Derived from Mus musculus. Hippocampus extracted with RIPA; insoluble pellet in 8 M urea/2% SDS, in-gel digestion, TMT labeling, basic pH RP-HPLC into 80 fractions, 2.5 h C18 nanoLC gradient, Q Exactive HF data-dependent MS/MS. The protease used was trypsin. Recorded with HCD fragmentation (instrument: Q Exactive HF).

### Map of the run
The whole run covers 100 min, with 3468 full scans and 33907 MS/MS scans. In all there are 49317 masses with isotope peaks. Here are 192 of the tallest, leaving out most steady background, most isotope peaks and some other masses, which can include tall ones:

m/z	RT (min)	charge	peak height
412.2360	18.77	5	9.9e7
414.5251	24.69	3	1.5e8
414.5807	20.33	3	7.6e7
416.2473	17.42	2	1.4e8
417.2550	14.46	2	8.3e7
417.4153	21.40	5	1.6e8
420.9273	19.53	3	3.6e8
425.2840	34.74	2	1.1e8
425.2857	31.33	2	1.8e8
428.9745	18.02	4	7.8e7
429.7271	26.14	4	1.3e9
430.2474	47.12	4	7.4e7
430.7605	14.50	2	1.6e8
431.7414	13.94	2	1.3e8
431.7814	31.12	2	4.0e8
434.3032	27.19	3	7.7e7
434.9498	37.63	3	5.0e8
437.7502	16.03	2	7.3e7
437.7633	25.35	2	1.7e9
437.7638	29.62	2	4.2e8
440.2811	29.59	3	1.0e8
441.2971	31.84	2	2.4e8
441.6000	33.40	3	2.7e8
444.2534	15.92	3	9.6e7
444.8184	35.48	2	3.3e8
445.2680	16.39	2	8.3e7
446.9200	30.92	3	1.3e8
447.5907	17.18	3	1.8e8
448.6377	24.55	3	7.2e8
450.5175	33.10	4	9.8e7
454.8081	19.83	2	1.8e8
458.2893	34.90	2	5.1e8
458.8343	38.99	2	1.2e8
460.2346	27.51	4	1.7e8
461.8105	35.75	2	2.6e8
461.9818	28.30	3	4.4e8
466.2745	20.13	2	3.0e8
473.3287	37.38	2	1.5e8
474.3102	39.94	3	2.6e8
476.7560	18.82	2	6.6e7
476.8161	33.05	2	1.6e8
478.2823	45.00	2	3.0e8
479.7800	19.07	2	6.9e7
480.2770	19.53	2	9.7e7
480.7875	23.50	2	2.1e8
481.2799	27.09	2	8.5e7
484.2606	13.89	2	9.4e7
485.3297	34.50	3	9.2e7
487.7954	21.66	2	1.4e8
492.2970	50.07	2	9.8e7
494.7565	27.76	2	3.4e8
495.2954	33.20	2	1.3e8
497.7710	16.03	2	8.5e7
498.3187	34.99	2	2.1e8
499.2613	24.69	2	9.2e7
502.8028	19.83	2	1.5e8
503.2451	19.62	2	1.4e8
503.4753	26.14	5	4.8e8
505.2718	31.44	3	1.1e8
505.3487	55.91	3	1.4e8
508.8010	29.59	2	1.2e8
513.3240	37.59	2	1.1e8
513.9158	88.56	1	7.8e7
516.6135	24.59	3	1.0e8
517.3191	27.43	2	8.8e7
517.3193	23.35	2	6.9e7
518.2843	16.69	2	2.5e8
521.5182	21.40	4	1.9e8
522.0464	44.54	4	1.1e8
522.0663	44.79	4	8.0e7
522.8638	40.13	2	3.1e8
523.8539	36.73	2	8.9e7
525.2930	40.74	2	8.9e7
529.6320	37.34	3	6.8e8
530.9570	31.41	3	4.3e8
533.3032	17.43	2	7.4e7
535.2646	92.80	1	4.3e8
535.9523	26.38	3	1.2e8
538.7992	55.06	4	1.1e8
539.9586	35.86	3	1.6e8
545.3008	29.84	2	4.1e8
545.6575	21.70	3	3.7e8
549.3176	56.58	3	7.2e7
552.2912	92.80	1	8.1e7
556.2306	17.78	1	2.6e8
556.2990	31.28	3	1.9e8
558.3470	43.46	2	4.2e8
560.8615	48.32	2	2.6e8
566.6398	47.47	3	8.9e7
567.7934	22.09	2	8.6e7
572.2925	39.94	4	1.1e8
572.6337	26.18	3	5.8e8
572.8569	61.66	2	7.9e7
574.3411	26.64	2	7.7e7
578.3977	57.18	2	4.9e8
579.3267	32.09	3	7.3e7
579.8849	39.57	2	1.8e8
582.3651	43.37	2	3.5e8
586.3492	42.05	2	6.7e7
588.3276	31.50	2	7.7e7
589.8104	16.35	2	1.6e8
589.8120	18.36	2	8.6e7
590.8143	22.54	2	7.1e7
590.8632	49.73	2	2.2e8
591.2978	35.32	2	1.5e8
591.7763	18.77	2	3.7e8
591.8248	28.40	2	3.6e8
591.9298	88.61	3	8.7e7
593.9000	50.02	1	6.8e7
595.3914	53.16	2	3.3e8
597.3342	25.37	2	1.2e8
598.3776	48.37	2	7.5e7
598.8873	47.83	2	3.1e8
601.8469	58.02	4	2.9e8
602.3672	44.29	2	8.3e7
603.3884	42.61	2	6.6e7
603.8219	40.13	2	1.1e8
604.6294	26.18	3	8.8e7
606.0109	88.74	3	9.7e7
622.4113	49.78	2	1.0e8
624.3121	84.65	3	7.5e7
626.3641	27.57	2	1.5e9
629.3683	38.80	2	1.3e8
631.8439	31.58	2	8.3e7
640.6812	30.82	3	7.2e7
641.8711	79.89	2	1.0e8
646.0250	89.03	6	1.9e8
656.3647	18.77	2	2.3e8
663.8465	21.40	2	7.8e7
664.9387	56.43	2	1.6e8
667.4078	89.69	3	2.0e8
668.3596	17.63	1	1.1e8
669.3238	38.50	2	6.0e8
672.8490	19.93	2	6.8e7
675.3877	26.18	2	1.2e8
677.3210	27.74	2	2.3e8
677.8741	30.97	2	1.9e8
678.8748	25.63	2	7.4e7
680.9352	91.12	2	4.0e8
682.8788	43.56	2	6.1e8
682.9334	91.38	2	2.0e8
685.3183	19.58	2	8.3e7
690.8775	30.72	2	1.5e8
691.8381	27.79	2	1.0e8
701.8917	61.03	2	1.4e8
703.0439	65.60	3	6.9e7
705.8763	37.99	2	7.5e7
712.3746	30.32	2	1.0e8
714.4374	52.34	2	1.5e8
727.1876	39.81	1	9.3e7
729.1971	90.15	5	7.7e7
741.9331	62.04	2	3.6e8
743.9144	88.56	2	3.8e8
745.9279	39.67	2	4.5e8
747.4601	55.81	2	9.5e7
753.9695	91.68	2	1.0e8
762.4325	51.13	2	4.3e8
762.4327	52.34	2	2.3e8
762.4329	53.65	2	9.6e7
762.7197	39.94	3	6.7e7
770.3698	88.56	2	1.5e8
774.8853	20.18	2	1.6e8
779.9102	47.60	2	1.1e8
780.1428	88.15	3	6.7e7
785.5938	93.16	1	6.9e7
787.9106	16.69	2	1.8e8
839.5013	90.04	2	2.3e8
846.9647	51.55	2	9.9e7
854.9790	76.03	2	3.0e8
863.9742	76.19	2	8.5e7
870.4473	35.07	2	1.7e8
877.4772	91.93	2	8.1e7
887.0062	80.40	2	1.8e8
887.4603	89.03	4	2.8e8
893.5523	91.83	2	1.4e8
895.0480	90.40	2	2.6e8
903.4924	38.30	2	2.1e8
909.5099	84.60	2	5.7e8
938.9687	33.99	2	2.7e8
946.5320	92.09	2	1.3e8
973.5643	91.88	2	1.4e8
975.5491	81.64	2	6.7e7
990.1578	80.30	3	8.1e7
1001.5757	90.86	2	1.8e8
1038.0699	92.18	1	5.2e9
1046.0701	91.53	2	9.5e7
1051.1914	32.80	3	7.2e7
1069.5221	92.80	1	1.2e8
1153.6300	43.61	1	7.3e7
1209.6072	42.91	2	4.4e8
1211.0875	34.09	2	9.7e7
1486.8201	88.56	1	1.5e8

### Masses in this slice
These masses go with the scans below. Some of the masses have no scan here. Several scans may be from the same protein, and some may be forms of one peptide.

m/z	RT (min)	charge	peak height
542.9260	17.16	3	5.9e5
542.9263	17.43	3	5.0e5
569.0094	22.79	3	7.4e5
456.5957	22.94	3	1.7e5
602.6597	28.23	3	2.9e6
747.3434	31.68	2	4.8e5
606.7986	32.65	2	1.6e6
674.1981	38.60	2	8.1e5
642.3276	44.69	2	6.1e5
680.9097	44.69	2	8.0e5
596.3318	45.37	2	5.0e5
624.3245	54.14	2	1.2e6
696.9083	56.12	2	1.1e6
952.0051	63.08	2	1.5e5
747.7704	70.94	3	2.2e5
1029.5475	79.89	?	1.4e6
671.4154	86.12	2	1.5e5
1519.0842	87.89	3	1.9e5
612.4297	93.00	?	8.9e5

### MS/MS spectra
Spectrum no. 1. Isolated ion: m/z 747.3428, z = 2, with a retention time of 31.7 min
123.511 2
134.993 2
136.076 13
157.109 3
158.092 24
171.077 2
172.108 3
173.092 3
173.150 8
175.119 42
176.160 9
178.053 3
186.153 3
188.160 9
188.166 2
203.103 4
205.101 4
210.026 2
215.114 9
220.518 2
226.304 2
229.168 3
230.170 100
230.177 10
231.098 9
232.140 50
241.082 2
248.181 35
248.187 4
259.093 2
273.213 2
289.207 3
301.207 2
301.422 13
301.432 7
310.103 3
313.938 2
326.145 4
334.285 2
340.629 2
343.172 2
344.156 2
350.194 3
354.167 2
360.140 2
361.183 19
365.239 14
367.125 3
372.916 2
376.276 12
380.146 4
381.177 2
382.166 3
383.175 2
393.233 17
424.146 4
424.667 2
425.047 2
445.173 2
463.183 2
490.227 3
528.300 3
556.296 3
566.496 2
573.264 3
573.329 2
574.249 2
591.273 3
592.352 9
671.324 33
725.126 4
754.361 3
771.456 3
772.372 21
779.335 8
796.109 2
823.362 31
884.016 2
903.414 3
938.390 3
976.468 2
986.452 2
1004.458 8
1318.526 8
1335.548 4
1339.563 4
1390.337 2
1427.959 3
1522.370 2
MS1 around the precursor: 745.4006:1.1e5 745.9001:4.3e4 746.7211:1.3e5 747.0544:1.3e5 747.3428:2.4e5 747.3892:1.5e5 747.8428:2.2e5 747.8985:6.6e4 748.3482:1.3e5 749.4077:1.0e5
Peptide: (tmt)-YYDTMTEEGR 99%
Ions assigned: cleaved tag at 230.170, y2 at 232.140, y1 at 175.119, b3 at 671.324, y7 at 823.362, y1-NH3 at 158.092, b4 at 772.372, y3 at 361.183, b1 at 393.233, a1 at 365.239, imm Y at 136.076, y2-NH3 at 215.114, int. TE at 231.098, b6 at 1004.458, int. YDT at 380.146, int. TE-CO at 203.103, b5 at 903.414, y8 at 938.390, b4-H2O at 754.361, b2 at 556.296, y5-H2O at 573.264, y4 at 490.227, y1-H2O at 157.109, a2 at 528.300, y5 at 591.273, y5-NH3 at 574.249, y3-NH3 at 344.156, y3-H2O at 343.172, b6-H2O at 986.452, int. EE-H2O at 241.082, a6 at 976.468, int. TMTE at 463.183, int. EE at 259.093, int. TEE at 360.140

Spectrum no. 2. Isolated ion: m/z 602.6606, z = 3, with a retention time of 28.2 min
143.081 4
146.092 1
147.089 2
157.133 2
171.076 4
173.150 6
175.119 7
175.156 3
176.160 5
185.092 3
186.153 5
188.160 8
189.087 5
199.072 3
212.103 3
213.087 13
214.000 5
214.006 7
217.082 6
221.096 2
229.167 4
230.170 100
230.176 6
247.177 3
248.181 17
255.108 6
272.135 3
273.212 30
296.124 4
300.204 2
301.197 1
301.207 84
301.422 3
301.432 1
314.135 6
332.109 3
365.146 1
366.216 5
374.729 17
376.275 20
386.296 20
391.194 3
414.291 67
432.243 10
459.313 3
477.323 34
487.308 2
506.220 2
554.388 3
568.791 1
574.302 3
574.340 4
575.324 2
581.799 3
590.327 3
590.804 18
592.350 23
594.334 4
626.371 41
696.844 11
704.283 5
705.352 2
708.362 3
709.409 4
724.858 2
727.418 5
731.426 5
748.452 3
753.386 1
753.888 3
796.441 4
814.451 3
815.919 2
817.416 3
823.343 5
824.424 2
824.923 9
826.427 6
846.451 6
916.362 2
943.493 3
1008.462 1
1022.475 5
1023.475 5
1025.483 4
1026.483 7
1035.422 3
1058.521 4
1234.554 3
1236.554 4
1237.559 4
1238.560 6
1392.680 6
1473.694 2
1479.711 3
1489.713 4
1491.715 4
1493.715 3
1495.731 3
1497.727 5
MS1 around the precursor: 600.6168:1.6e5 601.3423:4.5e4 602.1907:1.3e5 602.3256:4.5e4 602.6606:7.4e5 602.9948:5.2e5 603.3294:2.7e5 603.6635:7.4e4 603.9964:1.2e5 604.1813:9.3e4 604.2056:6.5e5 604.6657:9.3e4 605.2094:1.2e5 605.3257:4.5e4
Peptide: (tmt)-ALPDTSEDRDTK(tmt) 99%
Ions assigned: cleaved tag at 230.170, b1 at 301.207, b2 at 414.291, b4 at 626.371, y2 at 477.323, a1 at 273.212, y3 at 592.350, a2 at 386.296, y1 at 376.275, y8 2+ at 590.804, y4 2+ at 374.729, int. PD at 213.087, y10 2+ at 696.844, y5 2+ at 432.243, y10 at 1392.680, y5-NH3 at 846.451, int. PDT at 314.135, int. DT at 217.082, b5 at 727.418, y4-NH3 at 731.426, int. TS at 189.087, y4-NH3 2+ at 366.216, b5-H2O at 709.409, int. PDT-H2O at 296.124, b8 at 1058.521, int. TS-H2O at 171.076, b6-H2O at 796.441, y3-H2O at 574.340, int. DR at 272.135, y4 at 748.452, y8-H2O 2+ at 581.799, int. PD-CO at 185.092, b6 at 814.451, int. SED at 332.109, b7 at 943.493, y2-H2O at 459.313, int. DT-H2O at 199.072, y3-NH3 at 575.324, y11 2+ at 753.386

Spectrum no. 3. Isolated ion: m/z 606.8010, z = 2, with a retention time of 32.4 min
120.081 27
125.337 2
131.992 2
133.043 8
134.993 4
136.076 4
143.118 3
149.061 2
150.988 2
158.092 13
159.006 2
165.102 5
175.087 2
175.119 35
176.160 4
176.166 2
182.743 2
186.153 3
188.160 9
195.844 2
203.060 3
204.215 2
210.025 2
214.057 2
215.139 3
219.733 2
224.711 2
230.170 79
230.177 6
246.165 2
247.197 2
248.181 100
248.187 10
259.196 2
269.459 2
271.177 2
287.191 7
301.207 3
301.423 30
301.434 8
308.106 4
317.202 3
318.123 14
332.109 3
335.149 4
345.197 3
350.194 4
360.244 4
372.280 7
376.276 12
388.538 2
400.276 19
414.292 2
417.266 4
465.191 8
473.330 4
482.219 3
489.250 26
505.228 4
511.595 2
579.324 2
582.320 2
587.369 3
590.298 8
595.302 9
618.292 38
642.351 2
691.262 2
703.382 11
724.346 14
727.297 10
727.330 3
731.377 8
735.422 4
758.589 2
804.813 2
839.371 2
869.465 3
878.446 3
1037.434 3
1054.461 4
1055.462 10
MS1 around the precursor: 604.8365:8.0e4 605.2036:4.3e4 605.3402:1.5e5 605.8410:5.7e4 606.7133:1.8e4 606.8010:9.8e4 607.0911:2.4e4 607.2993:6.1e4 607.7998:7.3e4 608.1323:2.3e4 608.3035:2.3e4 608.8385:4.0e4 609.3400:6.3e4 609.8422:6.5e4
Peptide: (tmt)-GSDEIFC(cam)R 99%
Ions assigned: cleaved tag at 230.170, b4 at 618.292, y1 at 175.119, imm F at 120.081, b3 at 489.250, y5 at 724.346, y2-NH3 at 318.123, y1-NH3 at 158.092, a5 at 703.382, y4 at 595.302, a4 at 590.298, y3-NH3 at 465.191, imm C(cam) at 133.043, b5 at 731.377, b1 at 287.191, int. DEIF at 505.228, y2 at 335.149, int. SDE at 332.109, b6 at 878.446, y3 at 482.219, a1 at 259.196, y6 at 839.371

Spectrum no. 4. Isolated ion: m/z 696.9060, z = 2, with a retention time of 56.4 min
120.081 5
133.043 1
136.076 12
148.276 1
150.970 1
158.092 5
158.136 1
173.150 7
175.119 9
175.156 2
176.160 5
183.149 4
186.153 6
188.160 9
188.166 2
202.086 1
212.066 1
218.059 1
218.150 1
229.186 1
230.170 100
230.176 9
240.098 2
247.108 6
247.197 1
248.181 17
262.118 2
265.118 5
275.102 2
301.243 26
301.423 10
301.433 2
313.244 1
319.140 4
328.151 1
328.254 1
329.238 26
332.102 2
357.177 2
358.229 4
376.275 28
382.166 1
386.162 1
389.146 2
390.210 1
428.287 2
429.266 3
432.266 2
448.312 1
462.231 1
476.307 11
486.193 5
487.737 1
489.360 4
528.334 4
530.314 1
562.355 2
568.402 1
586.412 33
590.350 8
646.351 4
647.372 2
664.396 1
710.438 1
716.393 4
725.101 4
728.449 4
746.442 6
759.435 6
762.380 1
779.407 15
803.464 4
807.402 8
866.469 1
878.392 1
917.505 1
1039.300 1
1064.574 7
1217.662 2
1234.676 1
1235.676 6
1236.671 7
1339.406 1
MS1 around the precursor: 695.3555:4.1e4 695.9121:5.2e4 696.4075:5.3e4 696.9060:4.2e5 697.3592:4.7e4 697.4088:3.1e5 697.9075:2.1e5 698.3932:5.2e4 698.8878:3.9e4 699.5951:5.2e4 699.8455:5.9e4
Peptide: (tmt)-VFNGC(cam)PLK(tmt) 99%
Ions assigned: cleaved tag at 230.170, y3 at 586.412, y1 at 376.275, a1 at 301.243, b1 at 329.238, a5 at 779.407, b2 at 476.307, b3 at 590.350, b5 at 807.402, y7 at 1064.574, y4 at 746.442, imm F at 120.081, y5 at 803.464, int. FNG at 319.140, y2 at 489.360, b4 at 647.372, int. NGC(cam) at 332.102, a3 at 562.355, a2 at 448.312, y6 at 917.505, imm C(cam) at 133.043, y3-H2O at 568.402

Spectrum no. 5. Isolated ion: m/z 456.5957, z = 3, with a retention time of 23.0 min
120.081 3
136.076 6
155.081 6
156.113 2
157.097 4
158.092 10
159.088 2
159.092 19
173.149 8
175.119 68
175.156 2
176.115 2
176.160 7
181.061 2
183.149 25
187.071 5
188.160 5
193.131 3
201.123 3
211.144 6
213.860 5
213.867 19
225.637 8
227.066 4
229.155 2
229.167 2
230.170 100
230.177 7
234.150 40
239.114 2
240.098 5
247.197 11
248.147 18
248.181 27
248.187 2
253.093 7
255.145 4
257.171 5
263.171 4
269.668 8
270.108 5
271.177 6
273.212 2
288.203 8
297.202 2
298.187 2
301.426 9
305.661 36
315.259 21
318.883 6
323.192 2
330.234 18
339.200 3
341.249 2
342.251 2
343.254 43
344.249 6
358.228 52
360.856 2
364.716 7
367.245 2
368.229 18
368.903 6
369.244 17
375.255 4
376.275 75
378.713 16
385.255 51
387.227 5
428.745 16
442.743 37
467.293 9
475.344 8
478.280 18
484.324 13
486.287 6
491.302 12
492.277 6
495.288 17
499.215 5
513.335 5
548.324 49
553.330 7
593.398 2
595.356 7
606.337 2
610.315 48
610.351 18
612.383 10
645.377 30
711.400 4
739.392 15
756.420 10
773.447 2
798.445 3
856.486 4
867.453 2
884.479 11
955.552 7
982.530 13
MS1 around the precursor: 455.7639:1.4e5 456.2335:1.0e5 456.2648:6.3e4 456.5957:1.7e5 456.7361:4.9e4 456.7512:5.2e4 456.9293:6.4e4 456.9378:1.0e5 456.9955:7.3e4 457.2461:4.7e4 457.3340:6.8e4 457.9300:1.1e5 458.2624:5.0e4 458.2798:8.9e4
Peptide: (tmt)-QHDLPGDK(tmt) 99%
Ions assigned: cleaved tag at 230.170, y1 at 376.275, b1 at 358.228, y3 at 548.324, b3 at 610.315, b3 2+ at 305.661, y4 at 645.377, a1 at 330.234, b2 2+ at 248.147, b2 at 495.288, y2 at 491.302, a2 at 467.293, int. PGD at 270.108, y4 2+ at 323.192
Likely interfering peptide: (tmt)-RPSGEQVPIR (3+), giving y1 at 175.119, y2 at 288.203, y3 at 385.255, y4 at 484.324, y5 at 612.383, b5 at 756.420, y7 at 798.445, b6 at 884.479, y9 at 982.530

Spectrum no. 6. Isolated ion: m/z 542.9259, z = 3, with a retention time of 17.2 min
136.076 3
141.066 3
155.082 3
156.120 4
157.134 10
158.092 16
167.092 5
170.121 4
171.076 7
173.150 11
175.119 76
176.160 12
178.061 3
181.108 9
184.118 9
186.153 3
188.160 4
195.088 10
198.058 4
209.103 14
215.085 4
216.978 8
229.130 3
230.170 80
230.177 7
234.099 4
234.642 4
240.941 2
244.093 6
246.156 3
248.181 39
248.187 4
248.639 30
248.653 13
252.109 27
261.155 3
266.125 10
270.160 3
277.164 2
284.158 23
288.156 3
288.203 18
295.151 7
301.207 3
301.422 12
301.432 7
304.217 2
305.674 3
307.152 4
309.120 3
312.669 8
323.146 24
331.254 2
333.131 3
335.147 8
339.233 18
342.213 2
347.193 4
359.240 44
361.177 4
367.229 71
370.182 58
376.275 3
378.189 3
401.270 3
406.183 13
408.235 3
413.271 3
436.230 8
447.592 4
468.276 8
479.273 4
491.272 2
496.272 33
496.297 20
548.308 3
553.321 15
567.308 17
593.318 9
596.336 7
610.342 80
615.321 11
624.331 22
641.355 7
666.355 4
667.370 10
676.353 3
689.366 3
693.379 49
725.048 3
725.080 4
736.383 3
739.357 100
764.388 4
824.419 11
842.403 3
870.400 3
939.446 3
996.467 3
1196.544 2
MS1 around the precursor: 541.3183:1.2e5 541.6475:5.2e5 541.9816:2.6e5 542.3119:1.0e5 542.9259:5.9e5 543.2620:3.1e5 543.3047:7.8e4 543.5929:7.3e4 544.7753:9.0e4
Peptide: (tmt)-HEAGDMM(ox)GGHAIR 80%; else (tmt)-HEAGDM(ox)MGGHAIR 20%
The doubt is over which residue is modified.
Ions assigned (first sequence): b5 at 739.357, cleaved tag at 230.170, y6 at 610.342, y1 at 175.119, b1 at 367.229, b5 2+ at 370.182, y7-CH4SO at 693.379, y3 at 359.240, b2 at 496.272, b2 2+ at 248.639, int. GGH at 252.109, int. GGHA at 323.146, b3 2+ at 284.158, b4 at 624.331, y4 at 496.297, a1 at 339.233, y2 at 288.203, b3 at 567.308, y1-NH3 at 158.092, y5 at 553.321, int. HA at 209.103, y4 2+ at 248.653, y8-CH4SO at 824.419, int. GHA at 266.125, int. GH at 195.088, int. HA-CO at 181.108, y6-NH3 at 593.318, b1 2+ at 184.118, a2 at 468.276, b4 2+ at 312.669, a4 at 596.336, int. AGD at 244.093, int. GH-CO at 167.092, b5-H2O 2+ at 361.177, y4-NH3 at 479.273, a6 at 842.403, y9-CH4SO at 939.446, y10-CH4SO at 996.467, b6 at 870.400, y6 2+ at 305.674, y5 2+ at 277.164, y12-CH4SO at 1196.544, y3-NH3 at 342.213

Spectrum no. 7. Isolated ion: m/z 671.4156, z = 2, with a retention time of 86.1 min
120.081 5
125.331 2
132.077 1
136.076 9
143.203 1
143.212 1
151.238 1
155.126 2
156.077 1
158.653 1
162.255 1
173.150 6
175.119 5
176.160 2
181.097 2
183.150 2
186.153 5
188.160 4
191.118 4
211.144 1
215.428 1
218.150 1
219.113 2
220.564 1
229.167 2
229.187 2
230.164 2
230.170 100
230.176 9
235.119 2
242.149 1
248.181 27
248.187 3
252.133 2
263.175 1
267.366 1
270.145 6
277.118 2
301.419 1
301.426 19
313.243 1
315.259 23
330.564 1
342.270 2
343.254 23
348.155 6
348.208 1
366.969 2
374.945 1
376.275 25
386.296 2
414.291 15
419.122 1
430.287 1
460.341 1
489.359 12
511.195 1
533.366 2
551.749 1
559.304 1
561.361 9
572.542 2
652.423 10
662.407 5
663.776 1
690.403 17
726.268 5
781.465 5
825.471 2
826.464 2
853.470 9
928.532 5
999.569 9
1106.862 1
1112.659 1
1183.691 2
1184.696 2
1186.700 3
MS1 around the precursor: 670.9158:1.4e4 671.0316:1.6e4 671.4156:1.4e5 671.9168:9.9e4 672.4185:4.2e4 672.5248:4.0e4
Peptide: (tmt)-IAFEYLK(tmt) 99%
Ions assigned: cleaved tag at 230.170, y1 at 376.275, b1 at 343.254, a1 at 315.259, b4 at 690.403, b2 at 414.291, y2 at 489.359, y3 at 652.423, y6 at 999.569, b3 at 561.361, imm Y at 136.076, b5 at 853.470, int. AFE at 348.155, y5 at 928.532, imm F at 120.081, y4 at 781.465, precursor-H2O 2+ at 662.407, int. AF-CO at 191.118, a3 at 533.366, int. AF at 219.113, a5 at 825.471, int. FE at 277.118, a2 at 386.296

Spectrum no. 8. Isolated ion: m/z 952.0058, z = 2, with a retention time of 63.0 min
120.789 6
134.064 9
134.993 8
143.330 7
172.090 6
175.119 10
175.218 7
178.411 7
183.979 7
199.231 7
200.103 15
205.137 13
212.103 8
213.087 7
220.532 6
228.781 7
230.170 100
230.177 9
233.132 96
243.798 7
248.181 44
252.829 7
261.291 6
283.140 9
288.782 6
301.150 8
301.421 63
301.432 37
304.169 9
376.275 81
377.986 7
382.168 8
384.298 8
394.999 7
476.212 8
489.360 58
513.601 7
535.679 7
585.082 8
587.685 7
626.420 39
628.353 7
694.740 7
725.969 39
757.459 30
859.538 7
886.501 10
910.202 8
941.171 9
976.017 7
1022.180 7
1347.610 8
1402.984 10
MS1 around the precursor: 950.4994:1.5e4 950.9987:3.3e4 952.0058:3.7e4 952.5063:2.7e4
Peptide: no confident match

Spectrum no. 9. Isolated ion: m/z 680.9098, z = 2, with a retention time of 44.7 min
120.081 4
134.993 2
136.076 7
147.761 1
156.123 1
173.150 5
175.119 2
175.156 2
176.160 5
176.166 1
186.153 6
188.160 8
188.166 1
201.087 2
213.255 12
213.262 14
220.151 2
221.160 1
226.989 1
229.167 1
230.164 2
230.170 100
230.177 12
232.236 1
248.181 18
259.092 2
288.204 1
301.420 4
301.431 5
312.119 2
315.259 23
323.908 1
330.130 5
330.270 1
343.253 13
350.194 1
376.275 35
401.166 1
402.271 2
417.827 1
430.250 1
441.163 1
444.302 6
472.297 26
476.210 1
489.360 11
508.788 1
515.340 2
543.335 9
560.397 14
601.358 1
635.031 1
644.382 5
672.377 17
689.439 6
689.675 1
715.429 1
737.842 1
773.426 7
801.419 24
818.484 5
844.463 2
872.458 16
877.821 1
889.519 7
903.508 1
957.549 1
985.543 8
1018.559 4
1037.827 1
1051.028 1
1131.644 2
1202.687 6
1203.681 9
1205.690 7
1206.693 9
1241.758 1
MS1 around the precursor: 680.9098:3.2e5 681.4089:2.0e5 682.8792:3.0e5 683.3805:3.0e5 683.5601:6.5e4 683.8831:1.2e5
Peptide: (tmt)-IEAEEAIK(tmt) 99%
Ions assigned: cleaved tag at 230.170, y1 at 376.275, b2 at 472.297, b5 at 801.419, a1 at 315.259, b4 at 672.377, b6 at 872.458, y3 at 560.397, b1 at 343.253, y2 at 489.360, b3 at 543.335, b7 at 985.543, y6 at 889.519, a5 at 773.426, a2 at 444.302, y4 at 689.439, a4 at 644.382, int. EAE at 330.130, y5 at 818.484, y7 at 1018.559, int. EE at 259.092, int. EA at 201.087, a6 at 844.463, a3 at 515.340, int. EAE-H2O at 312.119, int. AEEA at 401.166, a7 at 957.549

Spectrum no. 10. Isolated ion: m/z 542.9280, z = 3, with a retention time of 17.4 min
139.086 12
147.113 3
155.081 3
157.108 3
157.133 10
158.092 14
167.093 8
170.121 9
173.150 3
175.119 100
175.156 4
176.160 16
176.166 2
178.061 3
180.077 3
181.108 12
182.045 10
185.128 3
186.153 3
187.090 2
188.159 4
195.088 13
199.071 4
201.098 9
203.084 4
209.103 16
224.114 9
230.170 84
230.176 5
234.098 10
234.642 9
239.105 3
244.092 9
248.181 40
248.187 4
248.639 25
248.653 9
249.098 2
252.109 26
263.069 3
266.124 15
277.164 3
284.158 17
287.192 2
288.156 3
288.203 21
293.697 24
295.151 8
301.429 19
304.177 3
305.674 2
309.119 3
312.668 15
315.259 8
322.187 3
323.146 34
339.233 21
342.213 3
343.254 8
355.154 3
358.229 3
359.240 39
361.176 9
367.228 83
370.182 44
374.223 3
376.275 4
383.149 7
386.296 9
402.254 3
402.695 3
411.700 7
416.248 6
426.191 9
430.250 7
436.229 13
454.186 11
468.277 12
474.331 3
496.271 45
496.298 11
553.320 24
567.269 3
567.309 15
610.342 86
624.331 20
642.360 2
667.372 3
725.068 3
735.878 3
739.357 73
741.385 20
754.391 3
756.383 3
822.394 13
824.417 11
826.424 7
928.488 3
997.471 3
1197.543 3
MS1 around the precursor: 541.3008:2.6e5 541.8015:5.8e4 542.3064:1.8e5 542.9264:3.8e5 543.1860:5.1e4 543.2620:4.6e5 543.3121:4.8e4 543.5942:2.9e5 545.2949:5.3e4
Peptide: (tmt)-HEAGDM(ox)MGGHAIR 98%
Ions assigned: y1 at 175.119, y6 at 610.342, cleaved tag at 230.170, b1 at 367.228, b5 at 739.357, b2 at 496.271, b5 2+ at 370.182, y3 at 359.240, int. GGHA at 323.146, int. GGH at 252.109, b2 2+ at 248.639, y5 at 553.320, a1 at 339.233, y2 at 288.203, y7 at 741.385, b4 at 624.331, b3 2+ at 284.158, int. HA at 209.103, b4 2+ at 312.668, int. GHA at 266.124, b3 at 567.309, y1-NH3 at 158.092, int. GH at 195.088, b6-CH4SO at 822.394, a2 at 468.277, int. HA-CO at 181.108, y4 at 496.298, y8-CH4SO at 824.417, int. AI-CO at 157.133, y4 2+ at 248.653, b5-H2O 2+ at 361.176, int. AGD at 244.092, int. GH-CO at 167.093, int. MGGH at 383.149, int. DM(ox) at 263.069, y5 2+ at 277.164, y3-NH3 at 342.213, y1-H2O at 157.108, int. AI at 185.128, int. HAI at 322.187, y6 2+ at 305.674

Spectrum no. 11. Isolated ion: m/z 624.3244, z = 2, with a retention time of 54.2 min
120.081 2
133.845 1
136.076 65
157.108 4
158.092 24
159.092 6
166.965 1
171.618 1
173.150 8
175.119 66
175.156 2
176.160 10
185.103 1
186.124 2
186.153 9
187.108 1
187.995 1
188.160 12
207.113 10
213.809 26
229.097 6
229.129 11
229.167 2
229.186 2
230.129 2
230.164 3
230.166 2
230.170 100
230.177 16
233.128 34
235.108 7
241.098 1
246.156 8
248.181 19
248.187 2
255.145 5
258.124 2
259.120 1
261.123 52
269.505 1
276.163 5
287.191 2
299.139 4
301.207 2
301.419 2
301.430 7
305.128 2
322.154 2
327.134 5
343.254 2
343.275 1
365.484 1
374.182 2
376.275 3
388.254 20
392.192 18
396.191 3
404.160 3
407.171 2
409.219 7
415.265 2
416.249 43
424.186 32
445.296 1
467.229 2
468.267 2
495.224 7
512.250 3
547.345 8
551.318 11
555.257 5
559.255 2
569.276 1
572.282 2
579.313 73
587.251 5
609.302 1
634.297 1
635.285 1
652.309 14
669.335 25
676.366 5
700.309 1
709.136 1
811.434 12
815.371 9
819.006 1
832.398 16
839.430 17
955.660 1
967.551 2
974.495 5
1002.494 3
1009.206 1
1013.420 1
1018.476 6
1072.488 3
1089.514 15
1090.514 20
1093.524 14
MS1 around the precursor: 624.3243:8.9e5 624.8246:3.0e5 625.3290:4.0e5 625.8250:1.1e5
Peptide: (tmt)-WYPYYAR 99%
Ions assigned: cleaved tag at 230.170, b2 at 579.313, y1 at 175.119, imm Y at 136.076, int. YP at 261.123, b1 at 416.249, int. YP-CO at 233.128, int. YPY at 424.186, y5 at 669.335, y1-NH3 at 158.092, a1 at 388.254, y3-NH3 at 392.192, b4 at 839.430, y6 at 832.398, y5-NH3 at 652.309, a4 at 811.434, y2-NH3 at 229.129, a2 at 551.318, int. YA-CO at 207.113, y6-NH3 at 815.371, y2 at 246.156, int. PYYA at 495.224, y3 at 409.219, int. YA at 235.108, imm W at 159.092, b3 at 676.366, int. YY at 327.134, y4-NH3 at 555.257, int. YPYY at 587.251, a5 at 974.495, int. YY-CO at 299.139, y1-H2O at 157.108, b5 at 1002.494, y4 at 572.282

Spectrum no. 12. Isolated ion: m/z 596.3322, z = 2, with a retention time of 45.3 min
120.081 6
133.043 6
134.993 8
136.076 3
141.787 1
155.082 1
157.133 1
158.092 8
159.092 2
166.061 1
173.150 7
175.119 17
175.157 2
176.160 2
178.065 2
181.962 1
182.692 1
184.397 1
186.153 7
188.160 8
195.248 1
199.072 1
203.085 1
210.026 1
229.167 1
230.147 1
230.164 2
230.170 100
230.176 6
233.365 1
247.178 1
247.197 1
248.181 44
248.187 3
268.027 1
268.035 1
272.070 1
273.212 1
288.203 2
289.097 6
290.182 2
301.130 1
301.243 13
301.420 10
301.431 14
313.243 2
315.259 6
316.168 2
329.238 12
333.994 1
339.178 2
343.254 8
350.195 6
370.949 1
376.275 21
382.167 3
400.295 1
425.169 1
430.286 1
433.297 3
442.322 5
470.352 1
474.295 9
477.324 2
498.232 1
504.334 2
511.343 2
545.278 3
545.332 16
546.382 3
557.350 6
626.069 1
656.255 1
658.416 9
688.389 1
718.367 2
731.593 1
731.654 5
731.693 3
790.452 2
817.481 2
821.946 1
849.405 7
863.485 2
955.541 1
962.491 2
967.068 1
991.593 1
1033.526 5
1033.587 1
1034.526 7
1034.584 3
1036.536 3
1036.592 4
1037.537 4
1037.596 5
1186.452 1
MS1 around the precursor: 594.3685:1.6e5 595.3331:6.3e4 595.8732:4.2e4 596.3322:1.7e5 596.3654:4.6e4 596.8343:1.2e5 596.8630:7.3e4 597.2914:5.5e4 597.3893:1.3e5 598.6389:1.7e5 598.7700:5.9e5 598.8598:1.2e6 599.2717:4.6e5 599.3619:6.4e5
Peptide: (tmt)-IMALC(cam)QAR 90%
Ions assigned: cleaved tag at 230.170, y1 at 175.119, b3 at 545.332, b2 at 474.295, b4 at 658.416, b1 at 343.254, y1-NH3 at 158.092, y7 at 849.405, imm C(cam) at 133.043, a1 at 315.259, y6 at 718.367

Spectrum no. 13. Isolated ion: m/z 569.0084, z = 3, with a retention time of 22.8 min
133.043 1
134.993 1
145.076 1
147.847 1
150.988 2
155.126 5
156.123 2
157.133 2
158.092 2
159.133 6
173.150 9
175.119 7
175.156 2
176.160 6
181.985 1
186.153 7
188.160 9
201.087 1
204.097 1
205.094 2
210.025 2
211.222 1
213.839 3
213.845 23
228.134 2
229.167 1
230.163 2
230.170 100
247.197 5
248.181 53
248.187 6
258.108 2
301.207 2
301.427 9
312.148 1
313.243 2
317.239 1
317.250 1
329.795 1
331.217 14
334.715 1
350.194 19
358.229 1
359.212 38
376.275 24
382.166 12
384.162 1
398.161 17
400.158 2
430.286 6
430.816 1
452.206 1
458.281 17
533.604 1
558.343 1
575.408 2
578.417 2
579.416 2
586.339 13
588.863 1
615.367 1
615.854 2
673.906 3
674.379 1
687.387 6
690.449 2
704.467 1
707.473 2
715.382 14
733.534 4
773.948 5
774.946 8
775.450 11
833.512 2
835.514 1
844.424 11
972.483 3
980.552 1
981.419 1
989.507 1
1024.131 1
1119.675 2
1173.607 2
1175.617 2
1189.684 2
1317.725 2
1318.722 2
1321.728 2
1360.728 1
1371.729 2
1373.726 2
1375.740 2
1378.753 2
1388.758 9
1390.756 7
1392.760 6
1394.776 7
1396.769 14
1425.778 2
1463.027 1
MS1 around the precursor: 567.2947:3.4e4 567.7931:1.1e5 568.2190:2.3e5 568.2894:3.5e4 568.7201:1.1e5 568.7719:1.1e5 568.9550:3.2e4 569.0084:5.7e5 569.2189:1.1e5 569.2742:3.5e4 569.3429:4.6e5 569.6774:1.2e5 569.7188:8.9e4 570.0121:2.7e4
Peptide: (tmt)-EVQEEQK(tmt)K(tmt) 99%
Ions assigned: cleaved tag at 230.170, b1 at 359.212, y1 at 376.275, b2 at 458.281, b4 at 715.382, a1 at 331.217, b3 at 586.339, b5 at 844.424, a2 at 430.286, a4 at 687.387, y2 at 733.534, y7 2+ at 673.906, b6 at 972.483, y5 at 1119.675, y6-NH3 2+ at 615.854, y6-H2O 2+ at 615.367, a3 at 558.343

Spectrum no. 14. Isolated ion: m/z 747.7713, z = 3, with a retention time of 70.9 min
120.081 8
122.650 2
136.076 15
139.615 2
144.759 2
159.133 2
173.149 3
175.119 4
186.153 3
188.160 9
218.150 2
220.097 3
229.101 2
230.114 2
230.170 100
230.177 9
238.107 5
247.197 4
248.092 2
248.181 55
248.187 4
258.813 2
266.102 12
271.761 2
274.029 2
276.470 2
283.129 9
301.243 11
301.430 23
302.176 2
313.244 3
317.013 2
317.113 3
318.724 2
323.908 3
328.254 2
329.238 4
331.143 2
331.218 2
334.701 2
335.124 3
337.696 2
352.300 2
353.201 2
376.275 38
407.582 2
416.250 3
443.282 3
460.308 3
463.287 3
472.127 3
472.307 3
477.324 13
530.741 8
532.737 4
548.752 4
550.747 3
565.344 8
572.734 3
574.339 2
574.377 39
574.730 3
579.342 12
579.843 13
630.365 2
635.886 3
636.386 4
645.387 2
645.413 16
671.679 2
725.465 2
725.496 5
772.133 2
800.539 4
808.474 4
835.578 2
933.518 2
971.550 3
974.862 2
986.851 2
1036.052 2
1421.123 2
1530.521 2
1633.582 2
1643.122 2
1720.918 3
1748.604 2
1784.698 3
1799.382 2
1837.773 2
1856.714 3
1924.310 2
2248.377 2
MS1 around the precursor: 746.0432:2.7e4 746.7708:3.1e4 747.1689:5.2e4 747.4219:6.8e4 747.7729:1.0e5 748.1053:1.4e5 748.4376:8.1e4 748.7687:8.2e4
Peptide: (tmt)-VNK(tmt)PMELYYAPTK(tmt) 99%
Ions assigned: cleaved tag at 230.170, y3 at 574.377, y1 at 376.275, y4 at 645.413, imm Y at 136.076, y2 at 477.324, b6 2+ M+1 at 579.843, b6 2+ at 579.342, a1 at 301.243, b1 at 329.238, y5 at 808.474, b3 at 800.539, b7 2+ M+1 at 636.386, b2 at 443.282, b7 2+ at 635.886, y6 at 971.550, b12 2+ at 933.518

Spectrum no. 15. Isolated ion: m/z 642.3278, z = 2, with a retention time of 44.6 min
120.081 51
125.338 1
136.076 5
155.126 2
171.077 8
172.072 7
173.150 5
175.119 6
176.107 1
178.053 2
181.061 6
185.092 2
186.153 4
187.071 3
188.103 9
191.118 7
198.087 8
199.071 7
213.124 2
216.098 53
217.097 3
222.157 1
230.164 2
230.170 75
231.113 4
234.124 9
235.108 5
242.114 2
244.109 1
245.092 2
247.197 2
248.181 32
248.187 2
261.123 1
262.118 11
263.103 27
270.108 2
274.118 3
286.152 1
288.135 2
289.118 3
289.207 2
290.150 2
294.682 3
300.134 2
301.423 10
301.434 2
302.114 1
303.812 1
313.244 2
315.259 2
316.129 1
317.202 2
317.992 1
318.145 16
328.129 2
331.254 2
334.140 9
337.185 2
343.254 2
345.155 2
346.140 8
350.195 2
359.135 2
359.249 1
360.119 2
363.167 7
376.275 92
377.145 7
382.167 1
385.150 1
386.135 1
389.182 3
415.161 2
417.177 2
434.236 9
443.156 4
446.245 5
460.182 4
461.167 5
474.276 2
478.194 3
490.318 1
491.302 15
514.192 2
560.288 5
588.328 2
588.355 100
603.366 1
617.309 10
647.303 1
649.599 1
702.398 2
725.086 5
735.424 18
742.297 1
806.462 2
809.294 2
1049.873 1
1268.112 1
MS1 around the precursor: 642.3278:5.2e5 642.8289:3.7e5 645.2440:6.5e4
Peptide: TNFDAFPDK(tmt) 99%
Ions assigned: y3 at 588.355, y1 at 376.275, cleaved tag at 230.170, b2 at 216.098, imm F at 120.081, int. FD at 263.103, y4 at 735.424, y2 at 491.302, int. NF at 262.118, int. NF-CO at 234.124, int. FDA at 334.140, a2 at 188.103, b3-NH3 at 346.140, b2-H2O at 198.087, b3 at 363.167, int. NFD at 377.145, b2-NH3 at 199.071, int. FD-CO at 235.108, b4-NH3 at 461.167, b4-H2O at 460.182, int. DA at 187.071, b4 at 478.194, b3-H2O at 345.155, y5 at 806.462, y2-NH3 at 474.276, y1-NH3 at 359.249

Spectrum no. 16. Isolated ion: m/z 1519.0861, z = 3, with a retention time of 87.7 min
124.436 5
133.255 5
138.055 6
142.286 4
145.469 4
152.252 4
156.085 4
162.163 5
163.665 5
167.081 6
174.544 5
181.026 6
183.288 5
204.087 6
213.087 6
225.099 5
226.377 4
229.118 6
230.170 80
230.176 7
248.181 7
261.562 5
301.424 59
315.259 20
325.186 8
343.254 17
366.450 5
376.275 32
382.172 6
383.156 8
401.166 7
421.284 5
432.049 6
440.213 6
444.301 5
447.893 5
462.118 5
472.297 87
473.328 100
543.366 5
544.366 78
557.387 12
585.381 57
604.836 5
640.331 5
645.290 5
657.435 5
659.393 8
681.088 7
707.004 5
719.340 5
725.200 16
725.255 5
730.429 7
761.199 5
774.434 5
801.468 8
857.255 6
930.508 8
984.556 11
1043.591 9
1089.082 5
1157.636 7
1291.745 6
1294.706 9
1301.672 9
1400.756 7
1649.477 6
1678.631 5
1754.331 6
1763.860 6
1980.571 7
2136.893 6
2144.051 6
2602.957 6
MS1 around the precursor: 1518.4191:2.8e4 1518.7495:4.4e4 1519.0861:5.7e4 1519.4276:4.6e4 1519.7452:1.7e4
Peptide: (tmt)-IELPNSTSTEVEMTPSSEASEPVQN(deam)GNLSHNIEAADAPK(tmt) isolated at M+2 50%; else (tmt)-IELPNSTSTEVEMTPSSEASEPVQNGN(deam)LSHNIEAADAPK(tmt) isolated at M+2 15%; else (tmt)-IELPNSTSTEVEMTPSSEASEPVQNGNLSHNIEAADAPK(tmt) isolated at M+3 15%
A deamidated peptide is hard to tell from a heavier isotope of the unmodified one.
Ions assigned (first sequence): y2 at 473.328, b2 at 472.297, cleaved tag at 230.170, y3 at 544.366, b3 at 585.381, y1 at 376.275, a1 at 315.259, b1 at 343.254, a3 at 557.387, b7 at 984.556, b10 at 1301.672, y8 at 1043.591, y10 at 1294.706, y6 at 801.468, y7 at 930.508, int. LPN at 325.186, y4 at 659.393, y9 at 1157.636, int. PSSE at 401.166, y5 at 730.429, b11 at 1400.756, y15-NH3 at 1763.860, int. PVQN(deam) at 440.213, int. EV at 229.118, int. SH at 225.099, a2 at 444.301

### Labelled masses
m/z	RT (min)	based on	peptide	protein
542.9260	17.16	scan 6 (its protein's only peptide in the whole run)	(tmt)-HEAGDMM(ox)GGHAIR (site uncertain)	Ctsb (rests on one peptide)
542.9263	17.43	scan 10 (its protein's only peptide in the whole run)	(tmt)-HEAGDM(ox)MGGHAIR	Ctsb (rests on one peptide)
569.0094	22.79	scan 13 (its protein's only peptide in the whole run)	(tmt)-EVQEEQK(tmt)K(tmt)	Nqo1 (rests on one peptide)
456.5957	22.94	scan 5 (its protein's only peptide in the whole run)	(tmt)-QHDLPGDK(tmt)	Fads3 (rests on one peptide)
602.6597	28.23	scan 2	(tmt)-ALPDTSEDRDTK(tmt)	Strn
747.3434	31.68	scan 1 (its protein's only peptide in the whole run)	(tmt)-YYDTMTEEGR	Slc24a2 (rests on one peptide)
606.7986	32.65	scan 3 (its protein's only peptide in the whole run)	(tmt)-GSDEIFC(cam)R	Rapgefl1 (rests on one peptide)
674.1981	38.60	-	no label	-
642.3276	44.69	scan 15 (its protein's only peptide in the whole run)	TNFDAFPDK(tmt)	Pygm (rests on one peptide)
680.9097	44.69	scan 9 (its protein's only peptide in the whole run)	(tmt)-IEAEEAIK(tmt)	Elavl3 (or a close relative) (rests on one peptide)
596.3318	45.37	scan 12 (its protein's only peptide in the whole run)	(tmt)-IMALC(cam)QAR	Guf1 (rests on one peptide)
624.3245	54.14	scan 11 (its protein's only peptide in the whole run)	(tmt)-WYPYYAR	Edil3 (rests on one peptide)
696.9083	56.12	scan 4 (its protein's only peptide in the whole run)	(tmt)-VFNGC(cam)PLK(tmt)	Map4k3 (rests on one peptide)
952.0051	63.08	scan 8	no label	-
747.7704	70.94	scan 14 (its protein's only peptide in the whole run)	(tmt)-VNK(tmt)PMELYYAPTK(tmt)	Rnf2 (rests on one peptide)
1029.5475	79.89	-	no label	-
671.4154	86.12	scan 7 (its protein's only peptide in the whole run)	(tmt)-IAFEYLK(tmt)	Ccdc65 (rests on one peptide)
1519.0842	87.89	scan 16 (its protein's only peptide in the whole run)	(tmt)-IELPNSTSTEVEMTPSSEASEPVQN(deam)GNLSHNIEAADAPK(tmt) isolated at M+2 (uncertain)	Slc24a2 (rests on one peptide)
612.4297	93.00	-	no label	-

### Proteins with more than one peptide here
- Scans 1 and 16: 2 peptides of Sodium/potassium/calcium exchanger 2 (Slc24a2, Q8BUN9). These scans cover residues 370-379 and 413-451 of its 666 residues.